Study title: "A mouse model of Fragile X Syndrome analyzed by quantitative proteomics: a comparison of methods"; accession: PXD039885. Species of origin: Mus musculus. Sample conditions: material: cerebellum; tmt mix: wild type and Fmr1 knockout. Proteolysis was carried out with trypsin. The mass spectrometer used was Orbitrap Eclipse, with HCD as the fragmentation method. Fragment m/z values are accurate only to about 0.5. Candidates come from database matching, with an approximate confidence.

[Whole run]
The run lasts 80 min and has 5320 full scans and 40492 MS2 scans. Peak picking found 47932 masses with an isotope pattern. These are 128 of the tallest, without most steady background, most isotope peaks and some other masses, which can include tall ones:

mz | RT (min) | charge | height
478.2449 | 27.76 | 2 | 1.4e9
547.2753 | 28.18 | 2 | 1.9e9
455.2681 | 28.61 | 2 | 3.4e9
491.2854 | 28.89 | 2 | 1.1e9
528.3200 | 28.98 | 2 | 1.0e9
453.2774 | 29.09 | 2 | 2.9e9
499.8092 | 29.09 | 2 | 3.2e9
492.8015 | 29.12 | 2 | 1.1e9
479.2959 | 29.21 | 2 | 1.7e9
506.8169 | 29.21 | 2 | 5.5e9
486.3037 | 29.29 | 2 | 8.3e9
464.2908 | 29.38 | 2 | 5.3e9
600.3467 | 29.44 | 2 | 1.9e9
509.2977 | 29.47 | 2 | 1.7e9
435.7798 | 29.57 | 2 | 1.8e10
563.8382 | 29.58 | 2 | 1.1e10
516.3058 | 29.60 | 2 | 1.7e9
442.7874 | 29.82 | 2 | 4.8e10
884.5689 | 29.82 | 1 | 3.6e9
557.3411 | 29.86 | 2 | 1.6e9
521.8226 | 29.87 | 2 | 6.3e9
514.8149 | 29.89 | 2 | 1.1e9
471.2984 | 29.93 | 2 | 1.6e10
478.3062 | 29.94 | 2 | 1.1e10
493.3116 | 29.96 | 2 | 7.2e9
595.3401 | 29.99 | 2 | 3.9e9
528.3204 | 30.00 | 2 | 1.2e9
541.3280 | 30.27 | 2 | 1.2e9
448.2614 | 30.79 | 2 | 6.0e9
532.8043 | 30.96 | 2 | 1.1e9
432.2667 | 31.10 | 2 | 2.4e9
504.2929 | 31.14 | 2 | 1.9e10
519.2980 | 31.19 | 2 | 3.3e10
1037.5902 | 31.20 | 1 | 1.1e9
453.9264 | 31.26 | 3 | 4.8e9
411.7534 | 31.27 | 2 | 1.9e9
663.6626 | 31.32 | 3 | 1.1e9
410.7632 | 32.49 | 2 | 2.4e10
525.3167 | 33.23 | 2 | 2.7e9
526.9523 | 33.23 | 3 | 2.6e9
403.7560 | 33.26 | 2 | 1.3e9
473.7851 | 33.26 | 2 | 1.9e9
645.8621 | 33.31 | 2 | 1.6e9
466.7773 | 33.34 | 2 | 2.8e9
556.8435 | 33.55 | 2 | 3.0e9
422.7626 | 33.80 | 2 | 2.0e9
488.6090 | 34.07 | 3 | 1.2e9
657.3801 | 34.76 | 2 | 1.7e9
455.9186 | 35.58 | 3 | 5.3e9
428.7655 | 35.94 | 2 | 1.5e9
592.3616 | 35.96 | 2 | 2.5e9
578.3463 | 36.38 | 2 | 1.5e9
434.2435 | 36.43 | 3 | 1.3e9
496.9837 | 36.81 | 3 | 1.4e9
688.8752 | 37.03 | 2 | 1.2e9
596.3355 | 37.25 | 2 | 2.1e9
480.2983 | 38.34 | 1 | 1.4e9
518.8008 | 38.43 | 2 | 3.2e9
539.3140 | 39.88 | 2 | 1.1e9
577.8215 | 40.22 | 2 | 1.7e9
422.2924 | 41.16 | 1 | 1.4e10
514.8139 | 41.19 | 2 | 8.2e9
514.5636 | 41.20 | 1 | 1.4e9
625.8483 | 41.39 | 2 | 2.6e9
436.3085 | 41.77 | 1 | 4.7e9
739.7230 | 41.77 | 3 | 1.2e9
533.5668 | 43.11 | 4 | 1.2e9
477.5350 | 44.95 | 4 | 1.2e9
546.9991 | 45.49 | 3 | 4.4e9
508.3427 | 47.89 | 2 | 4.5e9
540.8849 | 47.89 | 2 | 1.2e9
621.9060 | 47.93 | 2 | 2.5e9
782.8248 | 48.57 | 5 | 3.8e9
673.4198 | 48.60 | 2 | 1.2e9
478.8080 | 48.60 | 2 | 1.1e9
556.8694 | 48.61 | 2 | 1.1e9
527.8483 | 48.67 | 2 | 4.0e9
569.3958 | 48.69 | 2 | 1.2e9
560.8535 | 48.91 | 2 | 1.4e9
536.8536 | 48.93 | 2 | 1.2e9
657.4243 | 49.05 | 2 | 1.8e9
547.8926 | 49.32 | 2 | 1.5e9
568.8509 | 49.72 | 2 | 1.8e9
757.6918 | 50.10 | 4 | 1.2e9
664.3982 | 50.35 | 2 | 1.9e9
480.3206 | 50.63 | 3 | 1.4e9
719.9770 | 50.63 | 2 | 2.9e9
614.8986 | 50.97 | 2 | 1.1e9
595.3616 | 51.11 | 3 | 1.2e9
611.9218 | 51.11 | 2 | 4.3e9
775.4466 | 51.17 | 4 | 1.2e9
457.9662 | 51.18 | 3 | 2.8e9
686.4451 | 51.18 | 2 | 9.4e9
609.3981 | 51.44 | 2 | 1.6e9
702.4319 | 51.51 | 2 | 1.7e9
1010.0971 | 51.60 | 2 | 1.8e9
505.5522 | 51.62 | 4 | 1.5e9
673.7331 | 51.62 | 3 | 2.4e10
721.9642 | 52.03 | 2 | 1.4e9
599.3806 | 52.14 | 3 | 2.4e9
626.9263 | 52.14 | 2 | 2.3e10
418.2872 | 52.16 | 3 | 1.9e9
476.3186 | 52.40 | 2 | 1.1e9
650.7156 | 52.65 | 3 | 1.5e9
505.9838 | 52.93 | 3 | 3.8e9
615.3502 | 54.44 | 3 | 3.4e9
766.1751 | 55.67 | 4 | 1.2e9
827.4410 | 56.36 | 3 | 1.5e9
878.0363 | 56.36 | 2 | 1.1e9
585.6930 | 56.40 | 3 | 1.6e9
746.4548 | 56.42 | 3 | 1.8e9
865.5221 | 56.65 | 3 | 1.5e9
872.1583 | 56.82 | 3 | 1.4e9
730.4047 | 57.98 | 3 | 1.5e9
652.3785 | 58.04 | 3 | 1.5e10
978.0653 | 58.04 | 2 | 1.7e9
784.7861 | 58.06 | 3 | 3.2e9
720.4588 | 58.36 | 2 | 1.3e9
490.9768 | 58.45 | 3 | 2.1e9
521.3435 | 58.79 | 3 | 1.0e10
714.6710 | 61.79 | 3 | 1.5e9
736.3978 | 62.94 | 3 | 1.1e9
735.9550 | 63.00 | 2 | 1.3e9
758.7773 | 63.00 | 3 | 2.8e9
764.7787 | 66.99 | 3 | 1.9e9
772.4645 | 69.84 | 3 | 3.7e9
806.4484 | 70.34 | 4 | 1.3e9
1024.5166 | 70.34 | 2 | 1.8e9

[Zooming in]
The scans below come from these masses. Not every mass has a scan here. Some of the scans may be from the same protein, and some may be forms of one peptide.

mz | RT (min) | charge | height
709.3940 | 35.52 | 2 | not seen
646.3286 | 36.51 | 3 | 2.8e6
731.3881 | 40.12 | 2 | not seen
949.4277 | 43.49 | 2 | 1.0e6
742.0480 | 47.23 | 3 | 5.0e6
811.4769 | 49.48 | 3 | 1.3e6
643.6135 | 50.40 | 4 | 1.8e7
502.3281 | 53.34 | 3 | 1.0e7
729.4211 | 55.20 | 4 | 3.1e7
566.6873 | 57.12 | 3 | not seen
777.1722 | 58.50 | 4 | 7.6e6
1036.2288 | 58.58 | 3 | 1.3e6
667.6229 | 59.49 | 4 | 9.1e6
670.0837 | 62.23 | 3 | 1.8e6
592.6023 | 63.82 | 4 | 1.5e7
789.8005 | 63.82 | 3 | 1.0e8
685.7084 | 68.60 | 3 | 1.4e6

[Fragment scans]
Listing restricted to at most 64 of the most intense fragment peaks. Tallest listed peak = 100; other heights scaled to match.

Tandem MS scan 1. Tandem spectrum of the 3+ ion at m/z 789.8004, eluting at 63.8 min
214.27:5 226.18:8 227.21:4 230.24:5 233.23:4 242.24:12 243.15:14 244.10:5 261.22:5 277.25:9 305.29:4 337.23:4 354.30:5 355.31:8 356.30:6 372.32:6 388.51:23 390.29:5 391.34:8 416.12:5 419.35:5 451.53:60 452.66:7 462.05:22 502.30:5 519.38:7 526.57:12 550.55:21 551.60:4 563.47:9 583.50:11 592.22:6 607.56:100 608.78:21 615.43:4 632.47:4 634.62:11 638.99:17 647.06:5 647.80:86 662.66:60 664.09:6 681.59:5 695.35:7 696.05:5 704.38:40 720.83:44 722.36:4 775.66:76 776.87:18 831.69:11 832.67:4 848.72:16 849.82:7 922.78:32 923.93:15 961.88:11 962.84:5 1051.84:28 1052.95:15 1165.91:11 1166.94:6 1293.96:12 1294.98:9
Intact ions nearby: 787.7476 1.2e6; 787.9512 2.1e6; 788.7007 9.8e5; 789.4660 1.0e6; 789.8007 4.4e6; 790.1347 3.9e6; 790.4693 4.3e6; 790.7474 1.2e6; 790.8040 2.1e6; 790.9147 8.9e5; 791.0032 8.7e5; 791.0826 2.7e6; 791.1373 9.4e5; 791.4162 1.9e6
Peptide: [TMTpro]-NSGVLFENQLLQIGVK[TMTpro] (high, 99%)
Fragment ions: 607.56 [y3] | 647.80 [b9^2] | 775.66 [b5] | 662.66 [b4] | 451.53 [y1] | 720.83 [y4] | 704.38 [b10^2] | 922.78 [b6] | 1051.84 [b7] | 388.51 [b5^2] | 462.05 [b6^2] | 550.55 [y2] | 848.72 [y5] | 1052.95 [b7 M+1] | 923.93 [b6 M+1] | 526.57 [b7^2] | 1293.96 [b9] | 961.88 [y6] | 1165.91 [b8] | 831.69 [y5-NH3] | 634.62 [a4] | 583.50 [b8^2] | 563.47 [b3] | 1294.98 [b9 M+1] | 391.34 [a1] | 452.66 [y1 M+1] | 849.82 [y5 M+1] | 1166.94 [b8 M+1] | 419.35 [b1] | 962.84 [y6 M+1] | 551.60 [y2 M+1] | 832.67 [y5-NH3 M+1]

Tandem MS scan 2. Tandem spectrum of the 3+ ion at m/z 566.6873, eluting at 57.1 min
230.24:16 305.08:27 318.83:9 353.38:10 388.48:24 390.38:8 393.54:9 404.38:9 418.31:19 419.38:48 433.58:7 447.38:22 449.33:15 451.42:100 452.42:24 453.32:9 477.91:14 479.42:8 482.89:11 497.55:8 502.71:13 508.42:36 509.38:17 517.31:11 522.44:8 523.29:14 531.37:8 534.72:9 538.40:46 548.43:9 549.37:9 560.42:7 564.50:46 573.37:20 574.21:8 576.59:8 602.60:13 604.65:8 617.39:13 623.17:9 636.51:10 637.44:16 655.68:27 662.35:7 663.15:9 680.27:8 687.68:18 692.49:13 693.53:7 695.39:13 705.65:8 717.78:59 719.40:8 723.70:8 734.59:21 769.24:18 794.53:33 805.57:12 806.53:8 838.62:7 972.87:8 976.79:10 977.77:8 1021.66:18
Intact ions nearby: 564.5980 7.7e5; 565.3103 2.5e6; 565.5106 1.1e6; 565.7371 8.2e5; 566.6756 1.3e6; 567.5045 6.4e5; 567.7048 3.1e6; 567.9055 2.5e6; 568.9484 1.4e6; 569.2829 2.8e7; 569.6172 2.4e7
Peptide: [TMTpro]-M[Oxidation]AISAVAGILK[TMTpro] (high, 99%)
Fragment ions: 451.42 [y1] | 564.50 [y2] | 794.53 [b5] | 447.38 [b6^2] | 734.59 [y4] | 1021.66 [b8] | 523.29 [b2] | 805.57 [y5] | 482.89 [b7^2] | 636.51 [b3] | 806.53 [y5 M+1] | 479.42 [y7-H2O^2]

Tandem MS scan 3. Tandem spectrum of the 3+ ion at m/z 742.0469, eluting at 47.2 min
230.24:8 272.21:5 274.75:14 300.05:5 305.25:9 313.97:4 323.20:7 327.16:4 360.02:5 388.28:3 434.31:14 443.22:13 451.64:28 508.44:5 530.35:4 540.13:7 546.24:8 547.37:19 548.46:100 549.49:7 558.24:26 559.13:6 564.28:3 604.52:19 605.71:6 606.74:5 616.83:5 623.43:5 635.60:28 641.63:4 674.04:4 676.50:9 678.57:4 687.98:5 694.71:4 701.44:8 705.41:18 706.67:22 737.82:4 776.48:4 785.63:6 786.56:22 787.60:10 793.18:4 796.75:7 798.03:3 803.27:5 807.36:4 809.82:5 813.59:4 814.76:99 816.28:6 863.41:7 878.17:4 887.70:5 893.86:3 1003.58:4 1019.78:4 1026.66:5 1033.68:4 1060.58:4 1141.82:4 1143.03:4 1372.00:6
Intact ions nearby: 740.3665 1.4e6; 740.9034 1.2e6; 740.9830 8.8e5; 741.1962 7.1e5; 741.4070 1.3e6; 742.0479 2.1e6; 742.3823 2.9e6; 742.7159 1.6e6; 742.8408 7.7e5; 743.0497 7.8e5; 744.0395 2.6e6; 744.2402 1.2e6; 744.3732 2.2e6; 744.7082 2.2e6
Peptide: [TMTpro]-ELGPLPDDDDM[Oxidation]ASPK[TMTpro] (high, 99%)
Fragment ions: 548.46 [y2] | 814.76 [b5] | 635.60 [y3] | 451.64 [y1] | 706.67 [y4] | 786.56 [b12-H2O^2 or a5] | 604.52 [b3] | 547.37 [b2] | 434.31 [b1] | 701.44 [b4] | 549.49 [y2 M+1] | 605.71 [b3 M+1] | 1026.66 [b7] | 1141.82 [b8]

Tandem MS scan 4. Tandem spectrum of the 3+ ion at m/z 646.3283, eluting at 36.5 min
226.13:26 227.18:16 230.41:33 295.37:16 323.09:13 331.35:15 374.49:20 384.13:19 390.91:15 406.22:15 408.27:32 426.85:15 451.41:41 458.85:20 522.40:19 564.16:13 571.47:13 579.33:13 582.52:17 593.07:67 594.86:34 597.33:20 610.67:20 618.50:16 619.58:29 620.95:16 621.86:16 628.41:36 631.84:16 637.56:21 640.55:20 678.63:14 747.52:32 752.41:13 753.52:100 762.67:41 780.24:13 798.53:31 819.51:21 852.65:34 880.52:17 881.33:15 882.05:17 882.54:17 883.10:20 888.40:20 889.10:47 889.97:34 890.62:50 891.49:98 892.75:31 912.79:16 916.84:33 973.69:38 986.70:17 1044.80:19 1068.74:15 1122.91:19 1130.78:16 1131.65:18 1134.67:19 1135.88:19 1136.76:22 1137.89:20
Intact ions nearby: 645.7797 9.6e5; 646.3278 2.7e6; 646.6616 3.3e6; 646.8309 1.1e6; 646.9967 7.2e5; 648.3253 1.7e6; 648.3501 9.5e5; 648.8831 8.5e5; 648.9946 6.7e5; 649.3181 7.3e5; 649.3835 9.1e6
Peptide: [TMTpro]-TMTDVVGNPEEERR (high, 98%)
Fragment ions: 753.52 [b4] | 593.07 [y10^2] | 852.65 [b5] | 408.27 [y6^2] | 640.55 [precursor-H2O^3] | 610.67 [b9^2] | 882.05 [b13^2] | 295.37 [y4^2] | 406.22 [b1] | 331.35 [y2]

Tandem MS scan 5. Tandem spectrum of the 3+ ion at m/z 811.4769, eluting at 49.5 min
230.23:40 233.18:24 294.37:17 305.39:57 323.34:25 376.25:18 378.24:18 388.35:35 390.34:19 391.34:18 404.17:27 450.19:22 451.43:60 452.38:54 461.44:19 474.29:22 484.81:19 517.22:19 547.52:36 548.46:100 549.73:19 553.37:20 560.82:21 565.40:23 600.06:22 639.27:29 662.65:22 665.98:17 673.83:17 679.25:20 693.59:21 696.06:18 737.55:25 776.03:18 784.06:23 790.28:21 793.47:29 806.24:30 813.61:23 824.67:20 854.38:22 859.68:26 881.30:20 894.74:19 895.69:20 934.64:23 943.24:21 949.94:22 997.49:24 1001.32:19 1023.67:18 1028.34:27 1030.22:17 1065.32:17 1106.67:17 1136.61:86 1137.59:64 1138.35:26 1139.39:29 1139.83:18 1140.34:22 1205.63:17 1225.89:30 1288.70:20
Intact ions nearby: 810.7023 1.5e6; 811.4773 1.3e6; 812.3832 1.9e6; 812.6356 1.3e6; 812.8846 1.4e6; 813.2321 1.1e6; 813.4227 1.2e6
Peptide: [TMTpro]-FLGDSAAGMAIK[TMTpro]NPK[TMTpro] (high, 99%)
Fragment ions: 548.46 [y2] | 451.43 [y1] | 547.52 [b2-H2O] | 737.55 [b4] | 565.40 [b2] | 662.65 [y3] | 943.24 [b13^2] | 895.69 [b6] | 824.67 [b5] | 1023.67 [b8]

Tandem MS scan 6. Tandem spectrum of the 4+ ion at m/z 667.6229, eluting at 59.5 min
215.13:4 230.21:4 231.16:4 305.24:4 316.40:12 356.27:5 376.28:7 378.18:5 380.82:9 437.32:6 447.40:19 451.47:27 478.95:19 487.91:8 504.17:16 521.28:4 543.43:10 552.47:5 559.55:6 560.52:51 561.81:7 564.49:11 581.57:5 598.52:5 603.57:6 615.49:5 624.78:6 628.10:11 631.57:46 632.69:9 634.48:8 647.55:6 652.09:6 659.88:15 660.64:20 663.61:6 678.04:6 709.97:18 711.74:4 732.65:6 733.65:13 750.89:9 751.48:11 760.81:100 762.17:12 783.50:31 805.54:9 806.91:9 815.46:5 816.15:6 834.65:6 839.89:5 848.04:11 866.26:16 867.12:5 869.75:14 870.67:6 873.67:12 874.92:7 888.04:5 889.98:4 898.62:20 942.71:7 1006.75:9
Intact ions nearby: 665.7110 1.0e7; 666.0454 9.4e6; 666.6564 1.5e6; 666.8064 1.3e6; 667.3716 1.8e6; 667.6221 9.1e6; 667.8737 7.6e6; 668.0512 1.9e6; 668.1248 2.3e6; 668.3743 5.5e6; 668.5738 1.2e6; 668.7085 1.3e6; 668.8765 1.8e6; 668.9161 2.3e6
Peptide: [TMTpro]-AALAEITEM[Oxidation]VAQLHGTM[Oxidation]IK[TMTpro] (high, 99%)
Fragment ions: 560.52 [b3] | 631.57 [b4] | 451.47 [y1] | 447.40 [b2] | 504.17 [y6^2] | 659.88 [y9^2] | 869.75 [y5] | 873.67 [b6] | 316.40 [b4^2] | 564.49 [y2] | 380.82 [b5^2] | 632.69 [b4 M+1] | 1006.75 [y6] | 487.91 [b7^2] | 376.28 [b1] | 603.57 [a4] | 870.67 [y5 M+1]

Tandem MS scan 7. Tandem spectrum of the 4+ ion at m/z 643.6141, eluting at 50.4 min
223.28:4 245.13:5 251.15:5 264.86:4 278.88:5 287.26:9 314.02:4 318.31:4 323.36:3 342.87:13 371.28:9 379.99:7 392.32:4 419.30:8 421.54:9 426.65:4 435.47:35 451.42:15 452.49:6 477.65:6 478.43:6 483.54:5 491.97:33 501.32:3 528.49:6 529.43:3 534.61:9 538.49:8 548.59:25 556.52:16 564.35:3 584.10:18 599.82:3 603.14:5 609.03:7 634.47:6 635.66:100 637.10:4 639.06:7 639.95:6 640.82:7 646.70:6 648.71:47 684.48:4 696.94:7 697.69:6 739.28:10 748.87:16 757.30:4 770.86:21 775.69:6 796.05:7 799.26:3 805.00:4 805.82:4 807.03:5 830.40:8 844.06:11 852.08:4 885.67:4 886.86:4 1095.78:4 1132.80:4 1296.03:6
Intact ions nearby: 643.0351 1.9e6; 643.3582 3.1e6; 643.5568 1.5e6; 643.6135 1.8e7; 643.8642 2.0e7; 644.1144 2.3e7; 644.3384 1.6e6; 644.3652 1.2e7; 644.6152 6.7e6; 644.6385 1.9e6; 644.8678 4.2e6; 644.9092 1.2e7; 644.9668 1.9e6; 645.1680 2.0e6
Peptide: [TMTpro]-NHQGQLIAEPFFHLPSK[TMTpro] (high, 99%)
Fragment ions: 635.66 [y3] | 648.71 [b9^2] | 435.47 [b5^2] | 491.97 [b6^2] | 548.59 [b7^2] | 770.86 [b11^2] | 584.10 [b8^2] | 748.87 [y4] | 556.52 [b2] | 451.42 [y1] | 342.87 [b3^2] | 844.06 [b12^2] | 739.28 [y10^2] | 371.28 [b4^2] | 538.49 [y2] | 419.30 [b1] | 696.94 [b10^2] | 639.06 [y8^2] | 1296.03 [b9] | 528.49 [a2] | 452.49 [y1 M+1] | 278.88 [b2^2] | 885.67 [y5] | 684.48 [b3] | 1095.78 [b7] | 852.08 [y12^2]

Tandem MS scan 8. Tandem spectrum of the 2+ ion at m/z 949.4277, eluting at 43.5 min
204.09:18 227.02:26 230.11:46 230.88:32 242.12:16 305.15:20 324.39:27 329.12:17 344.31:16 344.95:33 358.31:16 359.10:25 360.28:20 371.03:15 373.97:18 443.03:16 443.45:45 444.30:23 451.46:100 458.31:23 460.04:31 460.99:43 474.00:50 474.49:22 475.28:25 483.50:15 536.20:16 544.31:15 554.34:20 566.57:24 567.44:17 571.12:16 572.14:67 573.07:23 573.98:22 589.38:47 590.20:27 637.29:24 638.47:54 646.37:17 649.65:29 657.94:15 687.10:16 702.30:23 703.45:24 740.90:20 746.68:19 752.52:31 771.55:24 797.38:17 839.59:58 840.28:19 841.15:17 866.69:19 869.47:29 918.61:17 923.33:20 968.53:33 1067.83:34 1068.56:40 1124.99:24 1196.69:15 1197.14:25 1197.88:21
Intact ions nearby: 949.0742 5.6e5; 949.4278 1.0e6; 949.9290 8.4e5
Peptide: [Acetyl]-SDNDDIEVESDADK[TMTpro] (high, 99%)
Fragment ions: 451.46 [y1] | 572.14 [b5-NH3] | 839.59 [y5] | 474.00 [b4] | 589.38 [b5] | 1067.83 [y7] | 968.53 [y6] | 752.52 [y4] | 359.10 [b3] | 566.57 [y2] | 637.29 [y3] | 573.07 [b5-NH3 M+1] | 702.30 [b6] | 1196.69 [y8]

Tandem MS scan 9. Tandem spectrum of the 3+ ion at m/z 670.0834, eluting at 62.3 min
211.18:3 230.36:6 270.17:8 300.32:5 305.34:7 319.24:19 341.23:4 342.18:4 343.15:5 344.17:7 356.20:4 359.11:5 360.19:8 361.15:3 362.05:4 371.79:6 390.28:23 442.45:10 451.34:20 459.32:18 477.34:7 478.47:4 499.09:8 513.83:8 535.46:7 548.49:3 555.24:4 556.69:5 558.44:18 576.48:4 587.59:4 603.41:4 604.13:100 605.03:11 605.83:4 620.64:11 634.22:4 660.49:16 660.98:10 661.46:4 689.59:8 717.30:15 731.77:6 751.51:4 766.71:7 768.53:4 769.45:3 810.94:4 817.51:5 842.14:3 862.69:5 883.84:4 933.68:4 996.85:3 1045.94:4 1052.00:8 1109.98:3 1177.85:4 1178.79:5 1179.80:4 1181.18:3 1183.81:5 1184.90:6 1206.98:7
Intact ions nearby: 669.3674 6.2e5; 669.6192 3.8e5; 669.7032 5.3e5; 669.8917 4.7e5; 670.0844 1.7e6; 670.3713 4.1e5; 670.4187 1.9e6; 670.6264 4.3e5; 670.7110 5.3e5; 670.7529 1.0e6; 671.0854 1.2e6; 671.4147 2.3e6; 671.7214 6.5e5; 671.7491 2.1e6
Peptide: [Acetyl]-M[Oxidation]EASVILPILK[TMTpro]K[TMTpro] (high, 99%)
Fragment ions: 604.13 [y5^2] | 390.28 [b3] | 451.34 [y1] | 319.24 [b2] | 459.32 [b4-H2O] | 558.44 [b5-H2O or y10-H2O^3] | 660.49 [y6^2] | 717.30 [y7^2] | 442.45 [y2^2] | 499.09 [y3^2] | 689.59 [b6] | 1206.98 [y5] | 477.34 [b4] | 766.71 [y8^2] | 576.48 [b5] | 883.84 [y2] | 1109.98 [y4] | 996.85 [y3]

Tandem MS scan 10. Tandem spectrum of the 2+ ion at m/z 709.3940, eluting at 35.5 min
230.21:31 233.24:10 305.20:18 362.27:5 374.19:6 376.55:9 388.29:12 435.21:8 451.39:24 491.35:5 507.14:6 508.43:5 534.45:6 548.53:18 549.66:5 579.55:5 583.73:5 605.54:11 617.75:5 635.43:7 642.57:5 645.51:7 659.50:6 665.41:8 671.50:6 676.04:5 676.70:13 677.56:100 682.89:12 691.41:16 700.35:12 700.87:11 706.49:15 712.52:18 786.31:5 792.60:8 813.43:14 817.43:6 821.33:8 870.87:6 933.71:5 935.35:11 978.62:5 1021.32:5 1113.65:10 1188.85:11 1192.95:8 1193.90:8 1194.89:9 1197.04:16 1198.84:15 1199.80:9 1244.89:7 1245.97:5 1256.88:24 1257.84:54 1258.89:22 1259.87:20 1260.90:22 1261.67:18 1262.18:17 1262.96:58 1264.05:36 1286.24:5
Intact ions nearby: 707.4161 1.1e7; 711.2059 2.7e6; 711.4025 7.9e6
Peptide: [TMTpro]-YEDTGPK[TMTpro] (fairly high, 90%)
Fragment ions: 451.39 [y1] | 712.52 [b3] | 548.53 [y2] | 706.49 [y4] | 813.43 [b4] | 700.35 [precursor-H2O^2] | 605.54 [y3] | 579.55 [b2-H2O] | 549.66 [y2 M+1] | 933.71 [y6-NH3]

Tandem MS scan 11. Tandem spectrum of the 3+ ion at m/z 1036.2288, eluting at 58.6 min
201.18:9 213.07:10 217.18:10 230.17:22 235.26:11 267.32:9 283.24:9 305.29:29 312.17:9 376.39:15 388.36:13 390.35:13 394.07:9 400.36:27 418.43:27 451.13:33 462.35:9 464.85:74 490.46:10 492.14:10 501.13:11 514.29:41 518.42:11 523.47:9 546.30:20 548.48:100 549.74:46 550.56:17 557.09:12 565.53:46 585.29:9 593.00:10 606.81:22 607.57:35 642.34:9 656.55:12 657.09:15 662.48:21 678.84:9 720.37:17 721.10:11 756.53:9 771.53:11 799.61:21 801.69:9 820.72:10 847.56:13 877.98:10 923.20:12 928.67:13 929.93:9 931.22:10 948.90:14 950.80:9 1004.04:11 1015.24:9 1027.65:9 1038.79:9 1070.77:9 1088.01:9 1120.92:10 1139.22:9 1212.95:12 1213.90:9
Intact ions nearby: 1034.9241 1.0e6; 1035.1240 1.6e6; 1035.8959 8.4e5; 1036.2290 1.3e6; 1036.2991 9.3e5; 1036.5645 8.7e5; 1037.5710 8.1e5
Peptide: [TMTpro]-LFPHEVANVQPVLDM[Oxidation]FTGQNPK[TMTpro] at M+1 (high, 99%)
Fragment ions: 548.48 [y2] | 464.85 [b5^2] | 549.74 [b7^2] | 565.53 [b2] | 514.29 [b6^2] | 418.43 [b1] | 400.36 [b4^2] | 799.61 [b4] | 662.48 [y3] | 847.56 [y5] | 390.35 [a1] | 928.67 [b5] | 656.55 [b9^2] | 1070.77 [a7 or b16-H2O^2] | 1027.65 [b6]

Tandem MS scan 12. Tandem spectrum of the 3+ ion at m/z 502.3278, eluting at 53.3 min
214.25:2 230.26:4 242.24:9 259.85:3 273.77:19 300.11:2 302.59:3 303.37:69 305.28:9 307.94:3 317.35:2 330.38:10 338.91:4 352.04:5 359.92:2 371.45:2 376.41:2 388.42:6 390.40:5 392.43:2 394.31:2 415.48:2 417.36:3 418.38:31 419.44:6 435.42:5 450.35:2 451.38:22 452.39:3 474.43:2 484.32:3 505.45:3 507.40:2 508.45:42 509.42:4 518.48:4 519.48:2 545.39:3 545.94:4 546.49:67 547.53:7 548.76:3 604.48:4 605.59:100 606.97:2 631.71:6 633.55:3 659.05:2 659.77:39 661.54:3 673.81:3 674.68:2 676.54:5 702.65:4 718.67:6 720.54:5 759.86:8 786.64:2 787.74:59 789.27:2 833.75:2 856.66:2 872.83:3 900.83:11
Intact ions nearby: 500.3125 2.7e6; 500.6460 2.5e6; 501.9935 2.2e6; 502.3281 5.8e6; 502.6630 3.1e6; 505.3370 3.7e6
Peptide: [TMTpro]-IQLQLPGK[TMTpro] (high, 99%)
Fragment ions: 605.59 [y3] | 303.37 [y3^2] | 546.49 [b2] | 787.74 [b4] | 508.45 [y2] | 659.77 [b3] | 418.38 [b1] | 451.38 [y1] | 273.77 [b2^2] | 900.83 [b5] | 330.38 [b3^2] | 547.53 [b2 M+1] | 718.67 [y4] | 419.44 [b1 M+1] | 390.40 [a1] | 509.42 [y2 M+1] | 518.48 [a2] | 452.39 [y1 M+1] | 359.92 [y4^2]

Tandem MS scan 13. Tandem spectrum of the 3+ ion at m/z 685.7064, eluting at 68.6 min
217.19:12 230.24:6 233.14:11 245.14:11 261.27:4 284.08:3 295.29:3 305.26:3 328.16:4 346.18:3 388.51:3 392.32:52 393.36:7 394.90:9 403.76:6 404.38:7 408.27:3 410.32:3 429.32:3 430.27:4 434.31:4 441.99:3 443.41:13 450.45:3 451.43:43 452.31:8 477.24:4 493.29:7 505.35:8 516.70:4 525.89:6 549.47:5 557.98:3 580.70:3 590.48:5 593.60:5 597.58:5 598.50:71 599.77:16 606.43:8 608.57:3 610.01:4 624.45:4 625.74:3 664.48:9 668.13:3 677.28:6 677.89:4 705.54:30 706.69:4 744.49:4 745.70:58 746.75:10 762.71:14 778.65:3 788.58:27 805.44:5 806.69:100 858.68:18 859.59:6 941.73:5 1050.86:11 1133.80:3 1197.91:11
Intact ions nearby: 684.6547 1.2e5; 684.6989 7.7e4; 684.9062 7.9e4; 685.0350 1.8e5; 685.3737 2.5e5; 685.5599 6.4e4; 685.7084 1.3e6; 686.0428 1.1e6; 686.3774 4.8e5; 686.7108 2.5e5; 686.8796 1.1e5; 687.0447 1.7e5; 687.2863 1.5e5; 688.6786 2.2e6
Peptide: [TMTpro]-EDGVTPFM[Oxidation]IFFK[TMTpro] (high, 99%)
Fragment ions: 806.69 [b5] | 598.50 [y2] | 745.70 [y3] | 451.43 [y1] | 705.54 [b4] | 788.58 [b5-H2O] | 858.68 [y4] | 599.77 [b8^2] | 443.41 [b6-H2O^2] | 1050.86 [b7] | 1197.91 [b8] | 746.75 [y3 M+1] | 606.43 [b3] | 452.31 [y1 M+1] | 859.59 [y4 M+1] | 525.89 [b7^2] | 549.47 [b2] | 590.48 [b8-H2O^2] | 434.31 [b1] | 706.69 [b4 M+1] | 625.74 [y7^2]

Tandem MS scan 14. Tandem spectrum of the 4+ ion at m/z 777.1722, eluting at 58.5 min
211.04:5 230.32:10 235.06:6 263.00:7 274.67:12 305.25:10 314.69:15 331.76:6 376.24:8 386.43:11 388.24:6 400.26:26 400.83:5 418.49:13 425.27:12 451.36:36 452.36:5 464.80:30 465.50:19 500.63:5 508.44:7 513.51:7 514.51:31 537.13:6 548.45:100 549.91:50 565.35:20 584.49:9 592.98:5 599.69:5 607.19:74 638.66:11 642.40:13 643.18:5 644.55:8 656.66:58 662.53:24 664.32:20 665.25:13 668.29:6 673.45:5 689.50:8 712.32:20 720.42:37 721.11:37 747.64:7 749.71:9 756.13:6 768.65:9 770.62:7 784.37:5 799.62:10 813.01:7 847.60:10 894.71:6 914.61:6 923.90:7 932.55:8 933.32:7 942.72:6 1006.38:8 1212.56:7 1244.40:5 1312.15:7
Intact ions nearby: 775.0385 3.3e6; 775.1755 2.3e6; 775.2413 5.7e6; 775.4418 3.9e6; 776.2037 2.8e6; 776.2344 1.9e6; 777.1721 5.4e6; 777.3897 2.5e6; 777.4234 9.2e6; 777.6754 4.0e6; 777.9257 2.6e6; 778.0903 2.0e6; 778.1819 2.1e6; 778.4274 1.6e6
Peptide: [TMTpro]-LFPHEVANVQPVLDM[Oxidation]FTGQNPK[TMTpro] (high, 99%)
Fragment ions: 548.45 [y2] | 607.19 [b8^2] | 656.66 [b9^2] | 549.91 [b7^2] | 720.42 [b10^2] | 451.36 [y1] | 514.51 [b6^2] | 464.80 [b5^2] | 400.26 [b4^2] | 662.53 [y3 or b3] | 565.35 [b2] | 418.49 [b1] | 847.60 [y5] | 799.62 [b4] | 1006.38 [b15^2] | 932.55 [b14^2] | 452.36 [y1 M+1]

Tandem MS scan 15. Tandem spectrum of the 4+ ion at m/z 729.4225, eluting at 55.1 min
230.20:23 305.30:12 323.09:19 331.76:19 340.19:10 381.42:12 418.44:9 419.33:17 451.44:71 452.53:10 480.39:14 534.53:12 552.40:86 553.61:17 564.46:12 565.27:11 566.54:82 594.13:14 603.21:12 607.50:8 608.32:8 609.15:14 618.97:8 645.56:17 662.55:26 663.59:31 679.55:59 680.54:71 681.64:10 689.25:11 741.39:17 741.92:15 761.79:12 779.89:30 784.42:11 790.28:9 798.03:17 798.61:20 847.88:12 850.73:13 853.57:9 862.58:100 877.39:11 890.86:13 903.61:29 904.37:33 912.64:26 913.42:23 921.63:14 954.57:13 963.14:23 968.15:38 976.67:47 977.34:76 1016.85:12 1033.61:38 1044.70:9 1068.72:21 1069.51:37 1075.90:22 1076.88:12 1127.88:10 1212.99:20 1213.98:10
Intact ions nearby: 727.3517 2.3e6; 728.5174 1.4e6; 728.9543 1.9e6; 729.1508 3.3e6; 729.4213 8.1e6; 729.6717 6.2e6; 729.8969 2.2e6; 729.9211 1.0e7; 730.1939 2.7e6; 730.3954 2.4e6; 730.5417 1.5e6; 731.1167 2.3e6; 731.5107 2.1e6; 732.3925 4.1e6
Peptide: [TMTpro]-NFLPTVVHPGDLQTQLAVQTK[TMTpro] (high, 99%)
Fragment ions: 552.40 [y2] | 566.54 [b2] | 451.44 [y1] | 680.54 [y3] | 679.55 [b3] | 976.67 [b6 or b15^2] | 779.89 [y4] | 912.64 [b14^2] | 662.55 [b3-NH3 or y3-H2O] | 1075.90 [b7] | 1068.72 [b17^2] | 1212.99 [b8] | 798.03 [b12^2] | 741.39 [b11^2] | 419.33 [b1] | 850.73 [y5] | 534.53 [y2-H2O] | 1076.88 [b7 M+1] | 452.53 [y1 M+1] | 681.64 [y3 M+1] | 1213.98 [b8 M+1]

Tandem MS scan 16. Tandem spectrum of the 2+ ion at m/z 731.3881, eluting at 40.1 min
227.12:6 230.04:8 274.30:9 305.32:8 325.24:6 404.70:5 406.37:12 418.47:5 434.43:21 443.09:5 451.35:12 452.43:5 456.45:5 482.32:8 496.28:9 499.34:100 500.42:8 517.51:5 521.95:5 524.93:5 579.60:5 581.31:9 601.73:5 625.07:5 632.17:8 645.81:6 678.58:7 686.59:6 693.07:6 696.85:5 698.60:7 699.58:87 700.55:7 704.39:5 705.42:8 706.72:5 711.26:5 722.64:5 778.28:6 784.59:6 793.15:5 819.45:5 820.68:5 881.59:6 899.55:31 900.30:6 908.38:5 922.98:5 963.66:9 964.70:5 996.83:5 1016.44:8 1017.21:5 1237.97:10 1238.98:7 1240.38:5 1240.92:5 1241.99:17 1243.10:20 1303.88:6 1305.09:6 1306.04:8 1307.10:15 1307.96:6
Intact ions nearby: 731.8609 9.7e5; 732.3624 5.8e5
Peptide: [TMTpro]-EM[Oxidation]PGLDPNLR (fairly high, 90%)
Fragment ions: 499.34 [y4] | 434.43 [b1] | 406.37 [a1] | 963.66 [b6] | 581.31 [b2] | 482.32 [y4-NH3] | 500.42 [y4 M+1] | 678.58 [b3] | 784.59 [y7] | 881.59 [y8] | 722.64 [precursor-H2O^2] | 964.70 [b6 M+1]

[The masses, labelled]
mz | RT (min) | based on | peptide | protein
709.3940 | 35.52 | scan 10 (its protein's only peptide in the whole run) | [TMTpro]-YEDTGPK[TMTpro] | Clgn (rests on one peptide)
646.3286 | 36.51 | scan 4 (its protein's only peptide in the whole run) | [TMTpro]-TMTDVVGNPEEERR | Smarcd1 (rests on one peptide)
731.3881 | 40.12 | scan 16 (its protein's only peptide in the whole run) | [TMTpro]-EM[Oxidation]PGLDPNLR | Srbd1 (rests on one peptide)
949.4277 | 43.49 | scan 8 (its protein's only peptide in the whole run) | [Acetyl]-SDNDDIEVESDADK[TMTpro] | Max (rests on one peptide)
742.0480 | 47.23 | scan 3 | [TMTpro]-ELGPLPDDDDM[Oxidation]ASPK[TMTpro] | Pbrm1
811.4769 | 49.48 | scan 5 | [TMTpro]-FLGDSAAGMAIK[TMTpro]NPK[TMTpro] | Hyou1
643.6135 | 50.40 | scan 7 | [TMTpro]-NHQGQLIAEPFFHLPSK[TMTpro] | Pbrm1
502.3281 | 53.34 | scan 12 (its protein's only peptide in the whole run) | [TMTpro]-IQLQLPGK[TMTpro] | Arhgef10 (rests on one peptide)
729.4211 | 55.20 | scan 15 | [TMTpro]-NFLPTVVHPGDLQTQLAVQTK[TMTpro] | Ap2a1
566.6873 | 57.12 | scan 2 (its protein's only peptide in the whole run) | [TMTpro]-M[Oxidation]AISAVAGILK[TMTpro] | Psme4 (rests on one peptide)
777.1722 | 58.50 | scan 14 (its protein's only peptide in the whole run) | [TMTpro]-LFPHEVANVQPVLDM[Oxidation]FTGQNPK[TMTpro] | Tbcd (rests on one peptide)
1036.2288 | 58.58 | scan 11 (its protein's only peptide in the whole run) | [TMTpro]-LFPHEVANVQPVLDM[Oxidation]FTGQNPK[TMTpro] at M+1 | Tbcd (rests on one peptide)
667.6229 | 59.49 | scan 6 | [TMTpro]-AALAEITEM[Oxidation]VAQLHGTM[Oxidation]IK[TMTpro] | Farp1
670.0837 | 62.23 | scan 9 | [Acetyl]-M[Oxidation]EASVILPILK[TMTpro]K[TMTpro] | Sestd1
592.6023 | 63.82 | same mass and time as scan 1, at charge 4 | [TMTpro]-NSGVLFENQLLQIGVK[TMTpro] | Ap2a1
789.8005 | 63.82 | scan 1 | [TMTpro]-NSGVLFENQLLQIGVK[TMTpro] | Ap2a1
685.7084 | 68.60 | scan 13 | [TMTpro]-EDGVTPFM[Oxidation]IFFK[TMTpro] | Tpt1

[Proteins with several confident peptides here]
- Scans 1 and 15: 2 peptides of AP-2 complex subunit alpha-1 (Ap2a1, P17426). These scans cover residues 751-766 and 790-810 of its 977 residues.
- Scans 3 and 7: 2 peptides of Protein polybromo-1 (Pbrm1, Q8BSQ9). These scans cover residues 398-414 and 624-638 of its 1634 residues.